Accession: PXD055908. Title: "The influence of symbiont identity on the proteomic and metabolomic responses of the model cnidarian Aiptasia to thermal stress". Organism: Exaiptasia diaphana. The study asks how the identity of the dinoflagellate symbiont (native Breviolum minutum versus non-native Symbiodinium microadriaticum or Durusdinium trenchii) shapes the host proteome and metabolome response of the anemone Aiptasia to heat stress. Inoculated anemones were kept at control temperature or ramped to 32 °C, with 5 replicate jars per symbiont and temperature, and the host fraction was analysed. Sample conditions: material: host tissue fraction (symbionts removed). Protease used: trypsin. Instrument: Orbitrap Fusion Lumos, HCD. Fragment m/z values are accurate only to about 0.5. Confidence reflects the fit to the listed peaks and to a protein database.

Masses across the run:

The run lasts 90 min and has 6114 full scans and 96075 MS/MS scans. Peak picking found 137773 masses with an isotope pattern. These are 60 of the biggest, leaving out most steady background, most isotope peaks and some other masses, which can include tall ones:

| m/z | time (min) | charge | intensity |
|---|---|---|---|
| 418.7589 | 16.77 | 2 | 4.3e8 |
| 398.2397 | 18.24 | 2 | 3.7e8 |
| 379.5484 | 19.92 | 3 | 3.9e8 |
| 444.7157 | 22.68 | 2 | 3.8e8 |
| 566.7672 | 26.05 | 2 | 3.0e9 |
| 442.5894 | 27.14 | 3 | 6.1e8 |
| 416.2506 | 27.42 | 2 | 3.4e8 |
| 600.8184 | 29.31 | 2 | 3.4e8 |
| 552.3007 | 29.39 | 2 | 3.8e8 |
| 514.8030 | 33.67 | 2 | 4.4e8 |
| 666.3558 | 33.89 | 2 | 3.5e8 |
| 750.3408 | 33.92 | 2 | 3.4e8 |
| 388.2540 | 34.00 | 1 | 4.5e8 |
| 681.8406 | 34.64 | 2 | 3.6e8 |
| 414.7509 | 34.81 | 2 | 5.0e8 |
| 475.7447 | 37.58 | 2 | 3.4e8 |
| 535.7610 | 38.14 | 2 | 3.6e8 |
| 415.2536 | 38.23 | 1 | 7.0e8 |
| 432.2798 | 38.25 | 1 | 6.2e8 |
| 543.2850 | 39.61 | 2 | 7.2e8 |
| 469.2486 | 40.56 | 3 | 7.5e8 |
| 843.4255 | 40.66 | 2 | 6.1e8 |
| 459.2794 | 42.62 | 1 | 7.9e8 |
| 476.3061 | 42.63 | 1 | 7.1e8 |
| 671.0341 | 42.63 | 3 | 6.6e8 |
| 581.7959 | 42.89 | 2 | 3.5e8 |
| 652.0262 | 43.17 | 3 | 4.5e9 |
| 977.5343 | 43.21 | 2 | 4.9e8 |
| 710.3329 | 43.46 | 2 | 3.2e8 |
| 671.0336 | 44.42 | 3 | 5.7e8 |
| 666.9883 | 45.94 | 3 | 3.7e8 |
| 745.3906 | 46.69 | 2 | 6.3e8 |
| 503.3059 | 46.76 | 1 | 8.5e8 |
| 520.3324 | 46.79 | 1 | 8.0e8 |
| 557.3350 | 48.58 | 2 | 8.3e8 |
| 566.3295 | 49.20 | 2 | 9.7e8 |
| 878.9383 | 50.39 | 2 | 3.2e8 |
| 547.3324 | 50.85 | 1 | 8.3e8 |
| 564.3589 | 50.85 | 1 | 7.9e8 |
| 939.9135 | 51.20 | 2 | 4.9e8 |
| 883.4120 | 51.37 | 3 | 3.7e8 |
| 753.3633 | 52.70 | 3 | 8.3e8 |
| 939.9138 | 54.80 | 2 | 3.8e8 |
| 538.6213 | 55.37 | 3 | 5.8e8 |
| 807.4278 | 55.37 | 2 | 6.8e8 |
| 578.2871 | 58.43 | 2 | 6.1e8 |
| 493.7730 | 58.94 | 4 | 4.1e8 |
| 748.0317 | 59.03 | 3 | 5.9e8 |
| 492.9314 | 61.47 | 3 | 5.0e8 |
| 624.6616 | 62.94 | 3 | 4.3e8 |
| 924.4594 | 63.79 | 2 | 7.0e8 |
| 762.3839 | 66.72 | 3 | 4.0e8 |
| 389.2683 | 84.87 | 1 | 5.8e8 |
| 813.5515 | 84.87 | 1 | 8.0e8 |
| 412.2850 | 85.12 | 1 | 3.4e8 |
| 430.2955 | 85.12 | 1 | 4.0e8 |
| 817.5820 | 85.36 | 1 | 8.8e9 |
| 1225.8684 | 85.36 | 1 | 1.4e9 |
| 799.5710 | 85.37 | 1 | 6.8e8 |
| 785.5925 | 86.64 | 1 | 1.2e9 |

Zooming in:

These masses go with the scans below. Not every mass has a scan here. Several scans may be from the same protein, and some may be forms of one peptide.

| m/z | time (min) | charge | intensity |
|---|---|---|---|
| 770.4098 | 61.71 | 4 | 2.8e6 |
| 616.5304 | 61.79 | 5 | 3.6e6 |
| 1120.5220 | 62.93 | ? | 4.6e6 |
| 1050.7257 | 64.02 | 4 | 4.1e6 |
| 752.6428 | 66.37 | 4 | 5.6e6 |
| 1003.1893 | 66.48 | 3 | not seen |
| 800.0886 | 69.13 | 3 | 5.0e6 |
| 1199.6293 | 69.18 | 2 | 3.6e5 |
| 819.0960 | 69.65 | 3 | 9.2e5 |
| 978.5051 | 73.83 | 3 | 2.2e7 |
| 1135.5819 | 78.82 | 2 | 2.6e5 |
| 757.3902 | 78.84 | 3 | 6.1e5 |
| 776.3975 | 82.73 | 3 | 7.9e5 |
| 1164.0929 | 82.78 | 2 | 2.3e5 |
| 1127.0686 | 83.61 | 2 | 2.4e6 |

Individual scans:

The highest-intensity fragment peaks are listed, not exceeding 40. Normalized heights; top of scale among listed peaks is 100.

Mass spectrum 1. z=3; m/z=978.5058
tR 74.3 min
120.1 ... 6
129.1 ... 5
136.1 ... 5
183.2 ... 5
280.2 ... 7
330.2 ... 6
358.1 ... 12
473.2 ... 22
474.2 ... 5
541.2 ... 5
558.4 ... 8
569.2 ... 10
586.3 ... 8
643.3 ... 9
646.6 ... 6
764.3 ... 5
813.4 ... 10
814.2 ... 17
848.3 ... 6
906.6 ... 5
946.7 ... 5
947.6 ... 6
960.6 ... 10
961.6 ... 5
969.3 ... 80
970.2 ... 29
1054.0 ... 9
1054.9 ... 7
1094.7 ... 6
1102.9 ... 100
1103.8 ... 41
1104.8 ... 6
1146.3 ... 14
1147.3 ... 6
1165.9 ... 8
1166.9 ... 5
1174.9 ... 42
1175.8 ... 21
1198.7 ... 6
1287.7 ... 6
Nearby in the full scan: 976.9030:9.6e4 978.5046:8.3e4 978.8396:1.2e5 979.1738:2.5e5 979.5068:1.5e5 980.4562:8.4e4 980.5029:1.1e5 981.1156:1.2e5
Putative peptide: C(pyrocam)DVDLGSPGIPVDVSELVGTLKRPSSPR [0.40]
Source protein: Calponin-homology (CH) domain-containing protein (A0A913WYH0), if the peptide is right
Identified fragments: 330.2 = a3 | 358.1 = b3 | 473.2 = b4 | 474.2 = b4 M+1 | 569.2 = b5-NH3 | 586.3 = b5 | 643.3 = b6 | 646.6 = y18³⁺ | 813.4 = y15²⁺ | 969.3 = y18²⁺ | 1054.0 = b21²⁺ or y20²⁺ | 1102.9 = y21²⁺ | 1146.3 = y22²⁺ | 1174.9 = y23²⁺

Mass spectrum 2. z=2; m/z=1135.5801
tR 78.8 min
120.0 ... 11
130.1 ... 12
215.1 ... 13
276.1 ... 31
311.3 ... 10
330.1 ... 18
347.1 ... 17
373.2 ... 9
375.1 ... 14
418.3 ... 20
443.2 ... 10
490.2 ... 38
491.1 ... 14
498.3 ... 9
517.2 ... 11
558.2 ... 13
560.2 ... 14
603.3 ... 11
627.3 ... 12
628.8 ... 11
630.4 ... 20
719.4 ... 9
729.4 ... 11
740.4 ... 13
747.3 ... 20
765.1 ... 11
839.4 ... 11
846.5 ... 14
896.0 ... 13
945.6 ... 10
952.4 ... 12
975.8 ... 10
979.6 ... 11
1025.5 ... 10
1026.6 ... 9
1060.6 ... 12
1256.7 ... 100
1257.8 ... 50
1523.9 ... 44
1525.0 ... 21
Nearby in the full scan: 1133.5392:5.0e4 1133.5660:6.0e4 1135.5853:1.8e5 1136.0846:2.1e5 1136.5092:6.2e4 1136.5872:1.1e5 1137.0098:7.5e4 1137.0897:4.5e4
Putative peptide: C(cam)DVDLGSPGIPVDVSELVGTLK [0.99]
Source protein: Calponin-homology (CH) domain-containing protein (A0A913WYH0)
Identified fragments: 130.1 = y1-NH3 | 276.1 = b2 | 347.1 = a3 | 375.1 = b3 | 418.3 = y4 | 490.2 = b4 | 491.1 = b4 M+1 | 517.2 = y5 | 603.3 = b5 | 628.8 = y12²⁺ | 630.4 = y6 | 729.4 = b7-H2O | 747.3 = b7 | 846.5 = y8 | 945.6 = y9 | 1060.6 = y10 | 1256.7 = y12 | 1257.8 = y12 M+1 | 1523.9 = y15 | 1525.0 = y15 M+1

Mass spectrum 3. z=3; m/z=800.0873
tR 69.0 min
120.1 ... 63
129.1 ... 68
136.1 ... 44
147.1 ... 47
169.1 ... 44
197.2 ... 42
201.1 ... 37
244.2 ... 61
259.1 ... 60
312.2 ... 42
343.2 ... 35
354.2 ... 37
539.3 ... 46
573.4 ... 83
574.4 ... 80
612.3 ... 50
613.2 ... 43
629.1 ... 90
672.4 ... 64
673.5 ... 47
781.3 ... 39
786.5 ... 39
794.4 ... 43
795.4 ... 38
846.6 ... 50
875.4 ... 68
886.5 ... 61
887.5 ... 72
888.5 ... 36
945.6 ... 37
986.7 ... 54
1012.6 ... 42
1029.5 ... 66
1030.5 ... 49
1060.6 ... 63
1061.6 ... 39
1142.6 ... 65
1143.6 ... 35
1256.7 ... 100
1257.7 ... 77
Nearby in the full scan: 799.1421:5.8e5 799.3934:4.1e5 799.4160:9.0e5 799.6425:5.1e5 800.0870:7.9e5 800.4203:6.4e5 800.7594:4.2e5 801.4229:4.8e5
Compared with scan 2, this peptide measures about 128.09 Da heavier. The peaks in common include that scan's y8, y9, y10, y12 and y12²⁺. Moved by the same mass: that scan's b7 to 875.4 (b8 here).
Putative peptide: KC(cam)DVDLGSPGIPVDVSELVGTLK [0.90]
Source protein: Calponin-homology (CH) domain-containing protein (A0A913WYH0)
Identified fragments: 129.1 = y1-H2O | 147.1 = y1 | 629.1 = y12²⁺ | 794.4 = prec-H2O³⁺ | 846.6 = y8 | 875.4 = b8 | 945.6 = y9 | 1029.5 = b10 | 1030.5 = b10 M+1 | 1060.6 = y10 | 1061.6 = y10 M+1 | 1142.6 = b11 | 1143.6 = b11 M+1 | 1256.7 = y12 | 1257.7 = y12 M+1

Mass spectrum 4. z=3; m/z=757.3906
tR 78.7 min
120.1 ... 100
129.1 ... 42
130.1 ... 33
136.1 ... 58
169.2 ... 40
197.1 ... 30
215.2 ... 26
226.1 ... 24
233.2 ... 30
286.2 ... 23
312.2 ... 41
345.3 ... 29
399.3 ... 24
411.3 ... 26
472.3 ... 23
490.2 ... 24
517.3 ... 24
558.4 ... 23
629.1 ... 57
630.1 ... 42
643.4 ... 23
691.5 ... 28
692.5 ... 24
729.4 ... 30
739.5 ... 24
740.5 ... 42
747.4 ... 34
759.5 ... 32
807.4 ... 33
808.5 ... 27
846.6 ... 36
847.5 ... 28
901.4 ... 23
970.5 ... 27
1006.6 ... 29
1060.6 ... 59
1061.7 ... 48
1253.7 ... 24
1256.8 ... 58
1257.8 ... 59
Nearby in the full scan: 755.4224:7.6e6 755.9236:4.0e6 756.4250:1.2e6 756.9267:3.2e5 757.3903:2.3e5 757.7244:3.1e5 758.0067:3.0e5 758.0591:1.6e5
Same neutral mass as scan 2, at another charge and at about the same time. Shared peaks include scan 2's b4, b7, y5, y8, y10, y12 and y12²⁺.
Putative peptide: C(cam)DVDLGSPGIPVDVSELVGTLK [0.90]
Source protein: Calponin-homology (CH) domain-containing protein (A0A913WYH0)
Identified fragments: 129.1 = y1-H2O | 490.2 = b4 | 517.3 = y5 | 629.1 = y12²⁺ | 729.4 = b7-H2O | 747.4 = b7 | 759.5 = y7 | 846.6 = y8 | 901.4 = b9 | 1060.6 = y10 | 1061.7 = y10 M+1 | 1256.8 = y12

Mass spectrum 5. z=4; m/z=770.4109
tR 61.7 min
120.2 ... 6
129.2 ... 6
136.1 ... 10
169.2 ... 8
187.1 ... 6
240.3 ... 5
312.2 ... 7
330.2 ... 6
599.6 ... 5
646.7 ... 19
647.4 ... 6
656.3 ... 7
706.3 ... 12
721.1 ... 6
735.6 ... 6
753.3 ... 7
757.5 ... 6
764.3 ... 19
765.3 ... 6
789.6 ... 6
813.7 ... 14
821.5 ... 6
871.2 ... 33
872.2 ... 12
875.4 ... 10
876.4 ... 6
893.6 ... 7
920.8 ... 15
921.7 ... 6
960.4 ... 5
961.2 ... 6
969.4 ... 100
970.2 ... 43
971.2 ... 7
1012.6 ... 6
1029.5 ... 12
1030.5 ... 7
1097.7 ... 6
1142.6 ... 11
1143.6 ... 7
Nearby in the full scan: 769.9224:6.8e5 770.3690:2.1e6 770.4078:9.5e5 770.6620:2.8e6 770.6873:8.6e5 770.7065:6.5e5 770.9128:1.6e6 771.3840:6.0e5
Against scan 3, the neutral mass is about 680.37 Da heavier. Recurring here: that scan's b8, b10 and b11. Moved by the same mass, divided by the ion's charge: that scan's y12²⁺ to 969.4 (y18²⁺ here).
Putative peptide: KC(cam)DVDLGSPGIPVDVSELVGTLKRPSSPR [0.90]
Source protein: Calponin-homology (CH) domain-containing protein (A0A913WYH0)
Identified fragments: 599.6 = y11²⁺ | 646.7 = y18³⁺ | 735.6 = y21³⁺ | 764.3 = y14²⁺ | 813.7 = y15²⁺ | 871.2 = y16²⁺ | 875.4 = b8 | 876.4 = b8 M+1 | 920.8 = y17²⁺ | 969.4 = y18²⁺ | 1029.5 = b10 | 1030.5 = b10 M+1 | 1142.6 = b11 | 1143.6 = b11 M+1

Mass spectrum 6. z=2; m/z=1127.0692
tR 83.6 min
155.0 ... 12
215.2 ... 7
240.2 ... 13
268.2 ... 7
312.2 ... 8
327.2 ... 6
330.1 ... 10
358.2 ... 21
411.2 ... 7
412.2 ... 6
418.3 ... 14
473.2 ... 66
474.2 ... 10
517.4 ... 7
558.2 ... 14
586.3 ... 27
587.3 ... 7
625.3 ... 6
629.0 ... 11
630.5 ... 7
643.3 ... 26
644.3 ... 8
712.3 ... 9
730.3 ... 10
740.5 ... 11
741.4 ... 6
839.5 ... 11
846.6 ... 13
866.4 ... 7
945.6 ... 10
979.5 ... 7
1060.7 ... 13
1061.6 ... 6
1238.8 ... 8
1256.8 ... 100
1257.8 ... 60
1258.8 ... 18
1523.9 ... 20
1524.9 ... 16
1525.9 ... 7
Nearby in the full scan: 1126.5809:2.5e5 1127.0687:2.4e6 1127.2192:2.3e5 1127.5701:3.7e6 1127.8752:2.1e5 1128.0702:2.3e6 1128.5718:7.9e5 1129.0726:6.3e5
Compared with scan 2, the neutral mass is about 17.02 Da lighter. Shared peaks include that scan's y5, y6, y8, y9, y10, y12, y12²⁺ and y15. Moved by the same mass: that scan's b3 to 358.2, b4 to 473.2, b5 to 586.3, b7 to 730.3.
Putative peptide: C(pyrocam)DVDLGSPGIPVDVSELVGTLK [0.70]
Source protein: Calponin-homology (CH) domain-containing protein (A0A913WYH0), if the peptide is right
Identified fragments: 330.1 = a3 | 358.2 = b3 | 418.3 = y4 | 473.2 = b4 | 474.2 = b4 M+1 | 517.4 = y5 | 558.2 = a5 | 586.3 = b5 | 587.3 = b5 M+1 | 625.3 = b6-H2O | 629.0 = y12²⁺ | 630.5 = y6 | 643.3 = b6 | 644.3 = b6 M+1 | 712.3 = b7-H2O | 730.3 = b7 | 846.6 = y8 | 866.4 = b9-H2O | 945.6 = y9 | 979.5 = b10-H2O | 1060.7 = y10 | 1061.6 = y10 M+1 | 1238.8 = y12-H2O | 1256.8 = y12 | 1257.8 = y12 M+1 | 1523.9 = y15 | 1524.9 = y15 M+1

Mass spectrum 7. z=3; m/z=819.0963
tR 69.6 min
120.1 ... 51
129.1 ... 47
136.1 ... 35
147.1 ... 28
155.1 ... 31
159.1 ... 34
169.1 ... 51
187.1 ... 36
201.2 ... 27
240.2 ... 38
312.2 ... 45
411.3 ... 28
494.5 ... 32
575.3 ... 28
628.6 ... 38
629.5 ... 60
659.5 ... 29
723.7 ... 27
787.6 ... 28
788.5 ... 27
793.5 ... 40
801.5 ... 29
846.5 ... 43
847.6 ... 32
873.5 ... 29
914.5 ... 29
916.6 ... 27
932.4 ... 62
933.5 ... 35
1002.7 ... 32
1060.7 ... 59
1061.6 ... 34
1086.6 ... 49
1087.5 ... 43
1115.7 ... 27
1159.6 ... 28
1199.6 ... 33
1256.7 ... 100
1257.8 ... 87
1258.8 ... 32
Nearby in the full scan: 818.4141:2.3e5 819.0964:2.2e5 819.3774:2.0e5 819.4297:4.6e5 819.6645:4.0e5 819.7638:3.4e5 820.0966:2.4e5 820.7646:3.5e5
Putative peptide: (cam)-KC(cam)DVDLGSPGIPVDVSELVGTLK [0.25] / KC(cam)DVD(cam)LGSPGIPVDVSELVGTLK [0.05] / KC(cam)D(cam)VDLGSPGIPVDVSELVGTLK [0.05]
Too few site-determining ions to place the modification firmly.
Source protein: Calponin-homology (CH) domain-containing protein (A0A913WYH0), if the peptide is right
Identified fragments for the leading candidate: 129.1 = y1-H2O | 147.1 = y1 | 846.5 = y8 | 914.5 = b8-H2O | 932.4 = b8 | 933.5 = b8 M+1 | 1060.7 = y10 | 1061.6 = y10 M+1 | 1086.6 = b10 | 1159.6 = y11 | 1199.6 = b11 | 1256.7 = y12 | 1257.8 = y12 M+1

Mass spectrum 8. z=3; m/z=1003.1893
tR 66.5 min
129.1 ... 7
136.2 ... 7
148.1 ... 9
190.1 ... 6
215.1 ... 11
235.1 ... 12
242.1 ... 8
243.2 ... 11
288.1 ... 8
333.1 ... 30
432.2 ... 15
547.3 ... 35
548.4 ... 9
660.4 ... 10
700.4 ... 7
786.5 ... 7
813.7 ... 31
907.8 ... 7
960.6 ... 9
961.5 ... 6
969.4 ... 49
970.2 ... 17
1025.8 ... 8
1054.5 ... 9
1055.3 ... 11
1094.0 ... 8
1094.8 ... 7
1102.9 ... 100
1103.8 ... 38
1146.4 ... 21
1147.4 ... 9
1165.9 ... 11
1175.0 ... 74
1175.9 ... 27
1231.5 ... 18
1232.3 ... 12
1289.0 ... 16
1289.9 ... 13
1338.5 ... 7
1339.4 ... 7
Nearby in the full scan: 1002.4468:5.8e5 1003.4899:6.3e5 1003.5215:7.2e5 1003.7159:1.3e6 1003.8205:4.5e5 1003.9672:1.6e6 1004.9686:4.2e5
Putative peptide: (cam)-C(cam)DVDLGSPGIPVDVSELVGTLKRPSSPR [0.30] / C(cam)D(cam)VDLGSPGIPVDVSELVGTLKRPSSPR [0.05]
Too few site-determining ions to place the modification firmly.
Source protein: Calponin-homology (CH) domain-containing protein (A0A913WYH0), if the peptide is right
Identified fragments for the leading candidate: 190.1 = a1 | 333.1 = b2 | 432.2 = b3 | 547.3 = b4 | 548.4 = b4 M+1 | 660.4 = b5 | 700.4 = b6-NH3 | 786.5 = b7-H2O | 813.7 = y15²⁺ | 969.4 = y18²⁺ | 1054.5 = y20²⁺ | 1094.0 = y21-H2O²⁺ | 1102.9 = y21²⁺ | 1146.4 = y22²⁺ or b22-H2O²⁺ | 1165.9 = y23-H2O²⁺ | 1175.0 = y23²⁺ | 1231.5 = y24²⁺ | 1289.0 = y25²⁺ | 1338.5 = y26²⁺

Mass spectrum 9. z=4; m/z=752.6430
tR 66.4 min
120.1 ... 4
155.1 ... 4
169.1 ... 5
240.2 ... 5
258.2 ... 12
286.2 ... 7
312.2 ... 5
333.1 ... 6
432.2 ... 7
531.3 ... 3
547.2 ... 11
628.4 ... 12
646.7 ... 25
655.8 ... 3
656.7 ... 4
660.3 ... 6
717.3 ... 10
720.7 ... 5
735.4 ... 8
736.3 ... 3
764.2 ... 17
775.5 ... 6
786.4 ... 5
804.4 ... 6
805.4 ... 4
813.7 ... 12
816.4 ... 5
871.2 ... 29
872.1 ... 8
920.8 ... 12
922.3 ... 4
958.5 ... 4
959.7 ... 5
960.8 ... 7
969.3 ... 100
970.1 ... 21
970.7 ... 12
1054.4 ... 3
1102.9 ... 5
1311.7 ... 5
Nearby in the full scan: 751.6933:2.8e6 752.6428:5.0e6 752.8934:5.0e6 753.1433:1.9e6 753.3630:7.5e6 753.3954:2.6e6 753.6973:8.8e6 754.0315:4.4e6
Against scan 5, the neutral mass is about 71.07 Da lighter. Shared peaks include scan 5's y14²⁺, y15²⁺, y16²⁺, y17²⁺, y18²⁺, y18³⁺ and y21³⁺. Shifted by that mass: that scan's b8 to 804.4 (b7 here), b10 to 958.5 (b9 here).
Putative peptide: (cam)-C(cam)DVDLGSPGIPVDVSELVGTLKRPSSPR [0.85]
Source protein: Calponin-homology (CH) domain-containing protein (A0A913WYH0)
Identified fragments: 333.1 = b2 | 432.2 = b3 | 547.2 = b4 | 646.7 = y18³⁺ | 660.3 = b5 | 717.3 = b6 | 720.7 = y13²⁺ | 735.4 = y21³⁺ | 764.2 = y14²⁺ | 786.4 = b7-H2O | 804.4 = b7 | 813.7 = y15²⁺ | 871.2 = y16²⁺ | 920.8 = y17²⁺ | 958.5 = b9 | 969.3 = y18²⁺ | 1102.9 = y21²⁺

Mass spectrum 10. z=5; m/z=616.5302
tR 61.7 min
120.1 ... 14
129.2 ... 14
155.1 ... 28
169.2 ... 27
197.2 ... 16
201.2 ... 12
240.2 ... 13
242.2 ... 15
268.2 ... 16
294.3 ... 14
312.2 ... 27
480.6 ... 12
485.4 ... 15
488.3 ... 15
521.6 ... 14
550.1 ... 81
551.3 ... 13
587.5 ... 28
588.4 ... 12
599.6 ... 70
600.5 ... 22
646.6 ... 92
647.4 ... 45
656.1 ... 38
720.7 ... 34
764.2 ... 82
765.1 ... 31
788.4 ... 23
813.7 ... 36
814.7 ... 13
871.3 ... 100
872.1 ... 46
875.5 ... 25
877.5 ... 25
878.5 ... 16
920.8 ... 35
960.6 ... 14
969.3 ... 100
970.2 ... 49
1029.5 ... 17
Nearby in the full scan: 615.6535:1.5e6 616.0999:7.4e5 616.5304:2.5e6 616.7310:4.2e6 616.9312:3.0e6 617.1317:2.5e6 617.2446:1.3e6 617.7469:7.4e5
The same neutral mass as scan 5, in a different charge state and at about the same time. Shared peaks include that scan's b10, y11²⁺, y14²⁺, y15²⁺, y16²⁺, y17²⁺, y18²⁺ and y18³⁺.
Putative peptide: KC(cam)DVDLGSPGIPVDVSELVGTLKRPSSPR [0.99]
Source protein: Calponin-homology (CH) domain-containing protein (A0A913WYH0)
Identified fragments: 521.6 = y9²⁺ | 550.1 = y10²⁺ | 599.6 = y11²⁺ | 646.6 = y18³⁺ | 656.1 = y12²⁺ | 720.7 = y13²⁺ | 764.2 = y14²⁺ | 788.4 = b7 | 813.7 = y15²⁺ | 871.3 = y16²⁺ | 875.5 = b8 | 920.8 = y17²⁺ | 969.3 = y18²⁺ | 1029.5 = b10

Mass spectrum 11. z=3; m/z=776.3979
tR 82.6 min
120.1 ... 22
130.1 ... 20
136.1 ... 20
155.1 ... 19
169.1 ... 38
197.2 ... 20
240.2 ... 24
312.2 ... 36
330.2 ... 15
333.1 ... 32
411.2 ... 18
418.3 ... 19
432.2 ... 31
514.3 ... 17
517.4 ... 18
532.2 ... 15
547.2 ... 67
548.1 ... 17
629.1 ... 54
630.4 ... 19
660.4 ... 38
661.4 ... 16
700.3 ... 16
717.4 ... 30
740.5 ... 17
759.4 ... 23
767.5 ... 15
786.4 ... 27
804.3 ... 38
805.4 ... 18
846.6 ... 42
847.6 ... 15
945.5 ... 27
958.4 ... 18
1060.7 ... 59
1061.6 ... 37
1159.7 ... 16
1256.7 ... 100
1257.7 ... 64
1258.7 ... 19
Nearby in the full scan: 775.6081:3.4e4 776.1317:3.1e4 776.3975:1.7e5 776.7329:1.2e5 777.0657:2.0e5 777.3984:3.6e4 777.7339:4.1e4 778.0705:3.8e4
Against scan 4, this peptide measures about 57.02 Da heavier. Shared peaks include that scan's y5, y8, y10, y12 and y12²⁺. Moved by the same mass: that scan's b4 to 547.2, b7 to 804.3, b9 to 958.4.
Putative peptide: (cam)-C(cam)DVDLGSPGIPVDVSELVGTLK [0.70]
Source protein: Calponin-homology (CH) domain-containing protein (A0A913WYH0), if the peptide is right
Identified fragments: 130.1 = y1-NH3 | 333.1 = b2 | 418.3 = y4 | 432.2 = b3 | 517.4 = y5 | 547.2 = b4 | 548.1 = b4 M+1 | 629.1 = y12²⁺ | 630.4 = y6 | 660.4 = b5 | 661.4 = b5 M+1 | 700.3 = b6-NH3 | 717.4 = b6 | 786.4 = b7-H2O | 804.3 = b7 | 805.4 = b7 M+1 | 846.6 = y8 | 847.6 = y8 M+1 | 945.5 = y9 | 958.4 = b9 | 1060.7 = y10 | 1061.6 = y10 M+1 | 1159.7 = y11 | 1256.7 = y12 | 1257.7 = y12 M+1

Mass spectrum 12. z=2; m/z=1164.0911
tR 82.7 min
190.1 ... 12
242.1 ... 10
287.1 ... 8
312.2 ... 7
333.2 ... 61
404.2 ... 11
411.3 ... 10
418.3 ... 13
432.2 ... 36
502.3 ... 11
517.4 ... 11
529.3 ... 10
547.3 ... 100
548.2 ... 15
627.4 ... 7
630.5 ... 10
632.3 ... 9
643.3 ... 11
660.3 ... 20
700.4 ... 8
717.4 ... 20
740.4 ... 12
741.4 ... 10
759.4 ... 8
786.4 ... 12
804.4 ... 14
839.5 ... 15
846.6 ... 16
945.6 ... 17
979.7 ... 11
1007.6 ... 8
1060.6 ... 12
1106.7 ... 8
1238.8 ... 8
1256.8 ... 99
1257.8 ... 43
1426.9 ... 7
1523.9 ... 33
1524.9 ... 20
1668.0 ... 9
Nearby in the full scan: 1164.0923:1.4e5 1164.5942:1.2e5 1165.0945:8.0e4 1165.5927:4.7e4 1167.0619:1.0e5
Relative to scan 4, the neutral mass is about 57.02 Da heavier. Recurring here: scan 4's y5, y7, y8, y10 and y12. Moved by the same mass: scan 4's b4 to 547.3, b7 to 804.4.
Putative peptide: (cam)-C(cam)DVDLGSPGIPVDVSELVGTLK [0.75]
Source protein: Calponin-homology (CH) domain-containing protein (A0A913WYH0), if the peptide is right
Identified fragments: 190.1 = a1 | 333.2 = b2 | 404.2 = a3 | 418.3 = y4 | 432.2 = b3 | 517.4 = y5 | 529.3 = b4-H2O | 547.3 = b4 | 548.2 = b4 M+1 | 630.5 = y6 | 632.3 = a5 | 643.3 = b5-NH3 | 660.3 = b5 | 717.4 = b6 | 759.4 = y7 | 786.4 = b7-H2O | 804.4 = b7 | 846.6 = y8 | 945.6 = y9 | 1060.6 = y10 | 1238.8 = y12-H2O | 1256.8 = y12 | 1257.8 = y12 M+1 | 1426.9 = y14 | 1523.9 = y15 | 1524.9 = y15 M+1 | 1668.0 = y17

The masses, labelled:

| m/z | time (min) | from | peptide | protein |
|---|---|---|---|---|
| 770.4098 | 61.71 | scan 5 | KC(cam)DVDLGSPGIPVDVSELVGTLKRPSSPR | Calponin-homology (CH) domain-containing protein (A0A913WYH0) |
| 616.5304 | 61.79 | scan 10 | KC(cam)DVDLGSPGIPVDVSELVGTLKRPSSPR | Calponin-homology (CH) domain-containing protein (A0A913WYH0) |
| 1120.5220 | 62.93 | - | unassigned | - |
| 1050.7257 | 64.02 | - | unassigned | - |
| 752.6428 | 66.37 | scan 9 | (cam)-C(cam)DVDLGSPGIPVDVSELVGTLKRPSSPR | Calponin-homology (CH) domain-containing protein (A0A913WYH0) |
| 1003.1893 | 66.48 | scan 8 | (cam)-C(cam)DVDLGSPGIPVDVSELVGTLKRPSSPR (only a guess) | Calponin-homology (CH) domain-containing protein (A0A913WYH0), if the peptide is right |
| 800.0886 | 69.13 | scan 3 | KC(cam)DVDLGSPGIPVDVSELVGTLK | Calponin-homology (CH) domain-containing protein (A0A913WYH0) |
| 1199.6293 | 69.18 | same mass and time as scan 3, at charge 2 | KC(cam)DVDLGSPGIPVDVSELVGTLK | Calponin-homology (CH) domain-containing protein (A0A913WYH0) |
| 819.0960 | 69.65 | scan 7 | (cam)-KC(cam)DVDLGSPGIPVDVSELVGTLK (only a guess) | Calponin-homology (CH) domain-containing protein (A0A913WYH0), if the peptide is right |
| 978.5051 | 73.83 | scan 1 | C(pyrocam)DVDLGSPGIPVDVSELVGTLKRPSSPR (only a guess) | Calponin-homology (CH) domain-containing protein (A0A913WYH0), if the peptide is right |
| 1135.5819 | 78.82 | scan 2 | C(cam)DVDLGSPGIPVDVSELVGTLK | Calponin-homology (CH) domain-containing protein (A0A913WYH0) |
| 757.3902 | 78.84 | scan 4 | C(cam)DVDLGSPGIPVDVSELVGTLK | Calponin-homology (CH) domain-containing protein (A0A913WYH0) |
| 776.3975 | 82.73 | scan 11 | (cam)-C(cam)DVDLGSPGIPVDVSELVGTLK (uncertain) | Calponin-homology (CH) domain-containing protein (A0A913WYH0), if the peptide is right |
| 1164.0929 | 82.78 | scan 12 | (cam)-C(cam)DVDLGSPGIPVDVSELVGTLK (uncertain) | Calponin-homology (CH) domain-containing protein (A0A913WYH0), if the peptide is right |
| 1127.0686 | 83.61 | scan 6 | C(pyrocam)DVDLGSPGIPVDVSELVGTLK (uncertain) | Calponin-homology (CH) domain-containing protein (A0A913WYH0), if the peptide is right |

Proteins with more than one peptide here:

- Scans 2, 3, 4, 5, 9 and 10: 4 peptides of Calponin-homology (CH) domain-containing protein (A0A913WYH0). These scans cover residues 2034-2062 of its 3233 residues. Scans 1, 6, 7, 8, 11 and 12 may belong here too.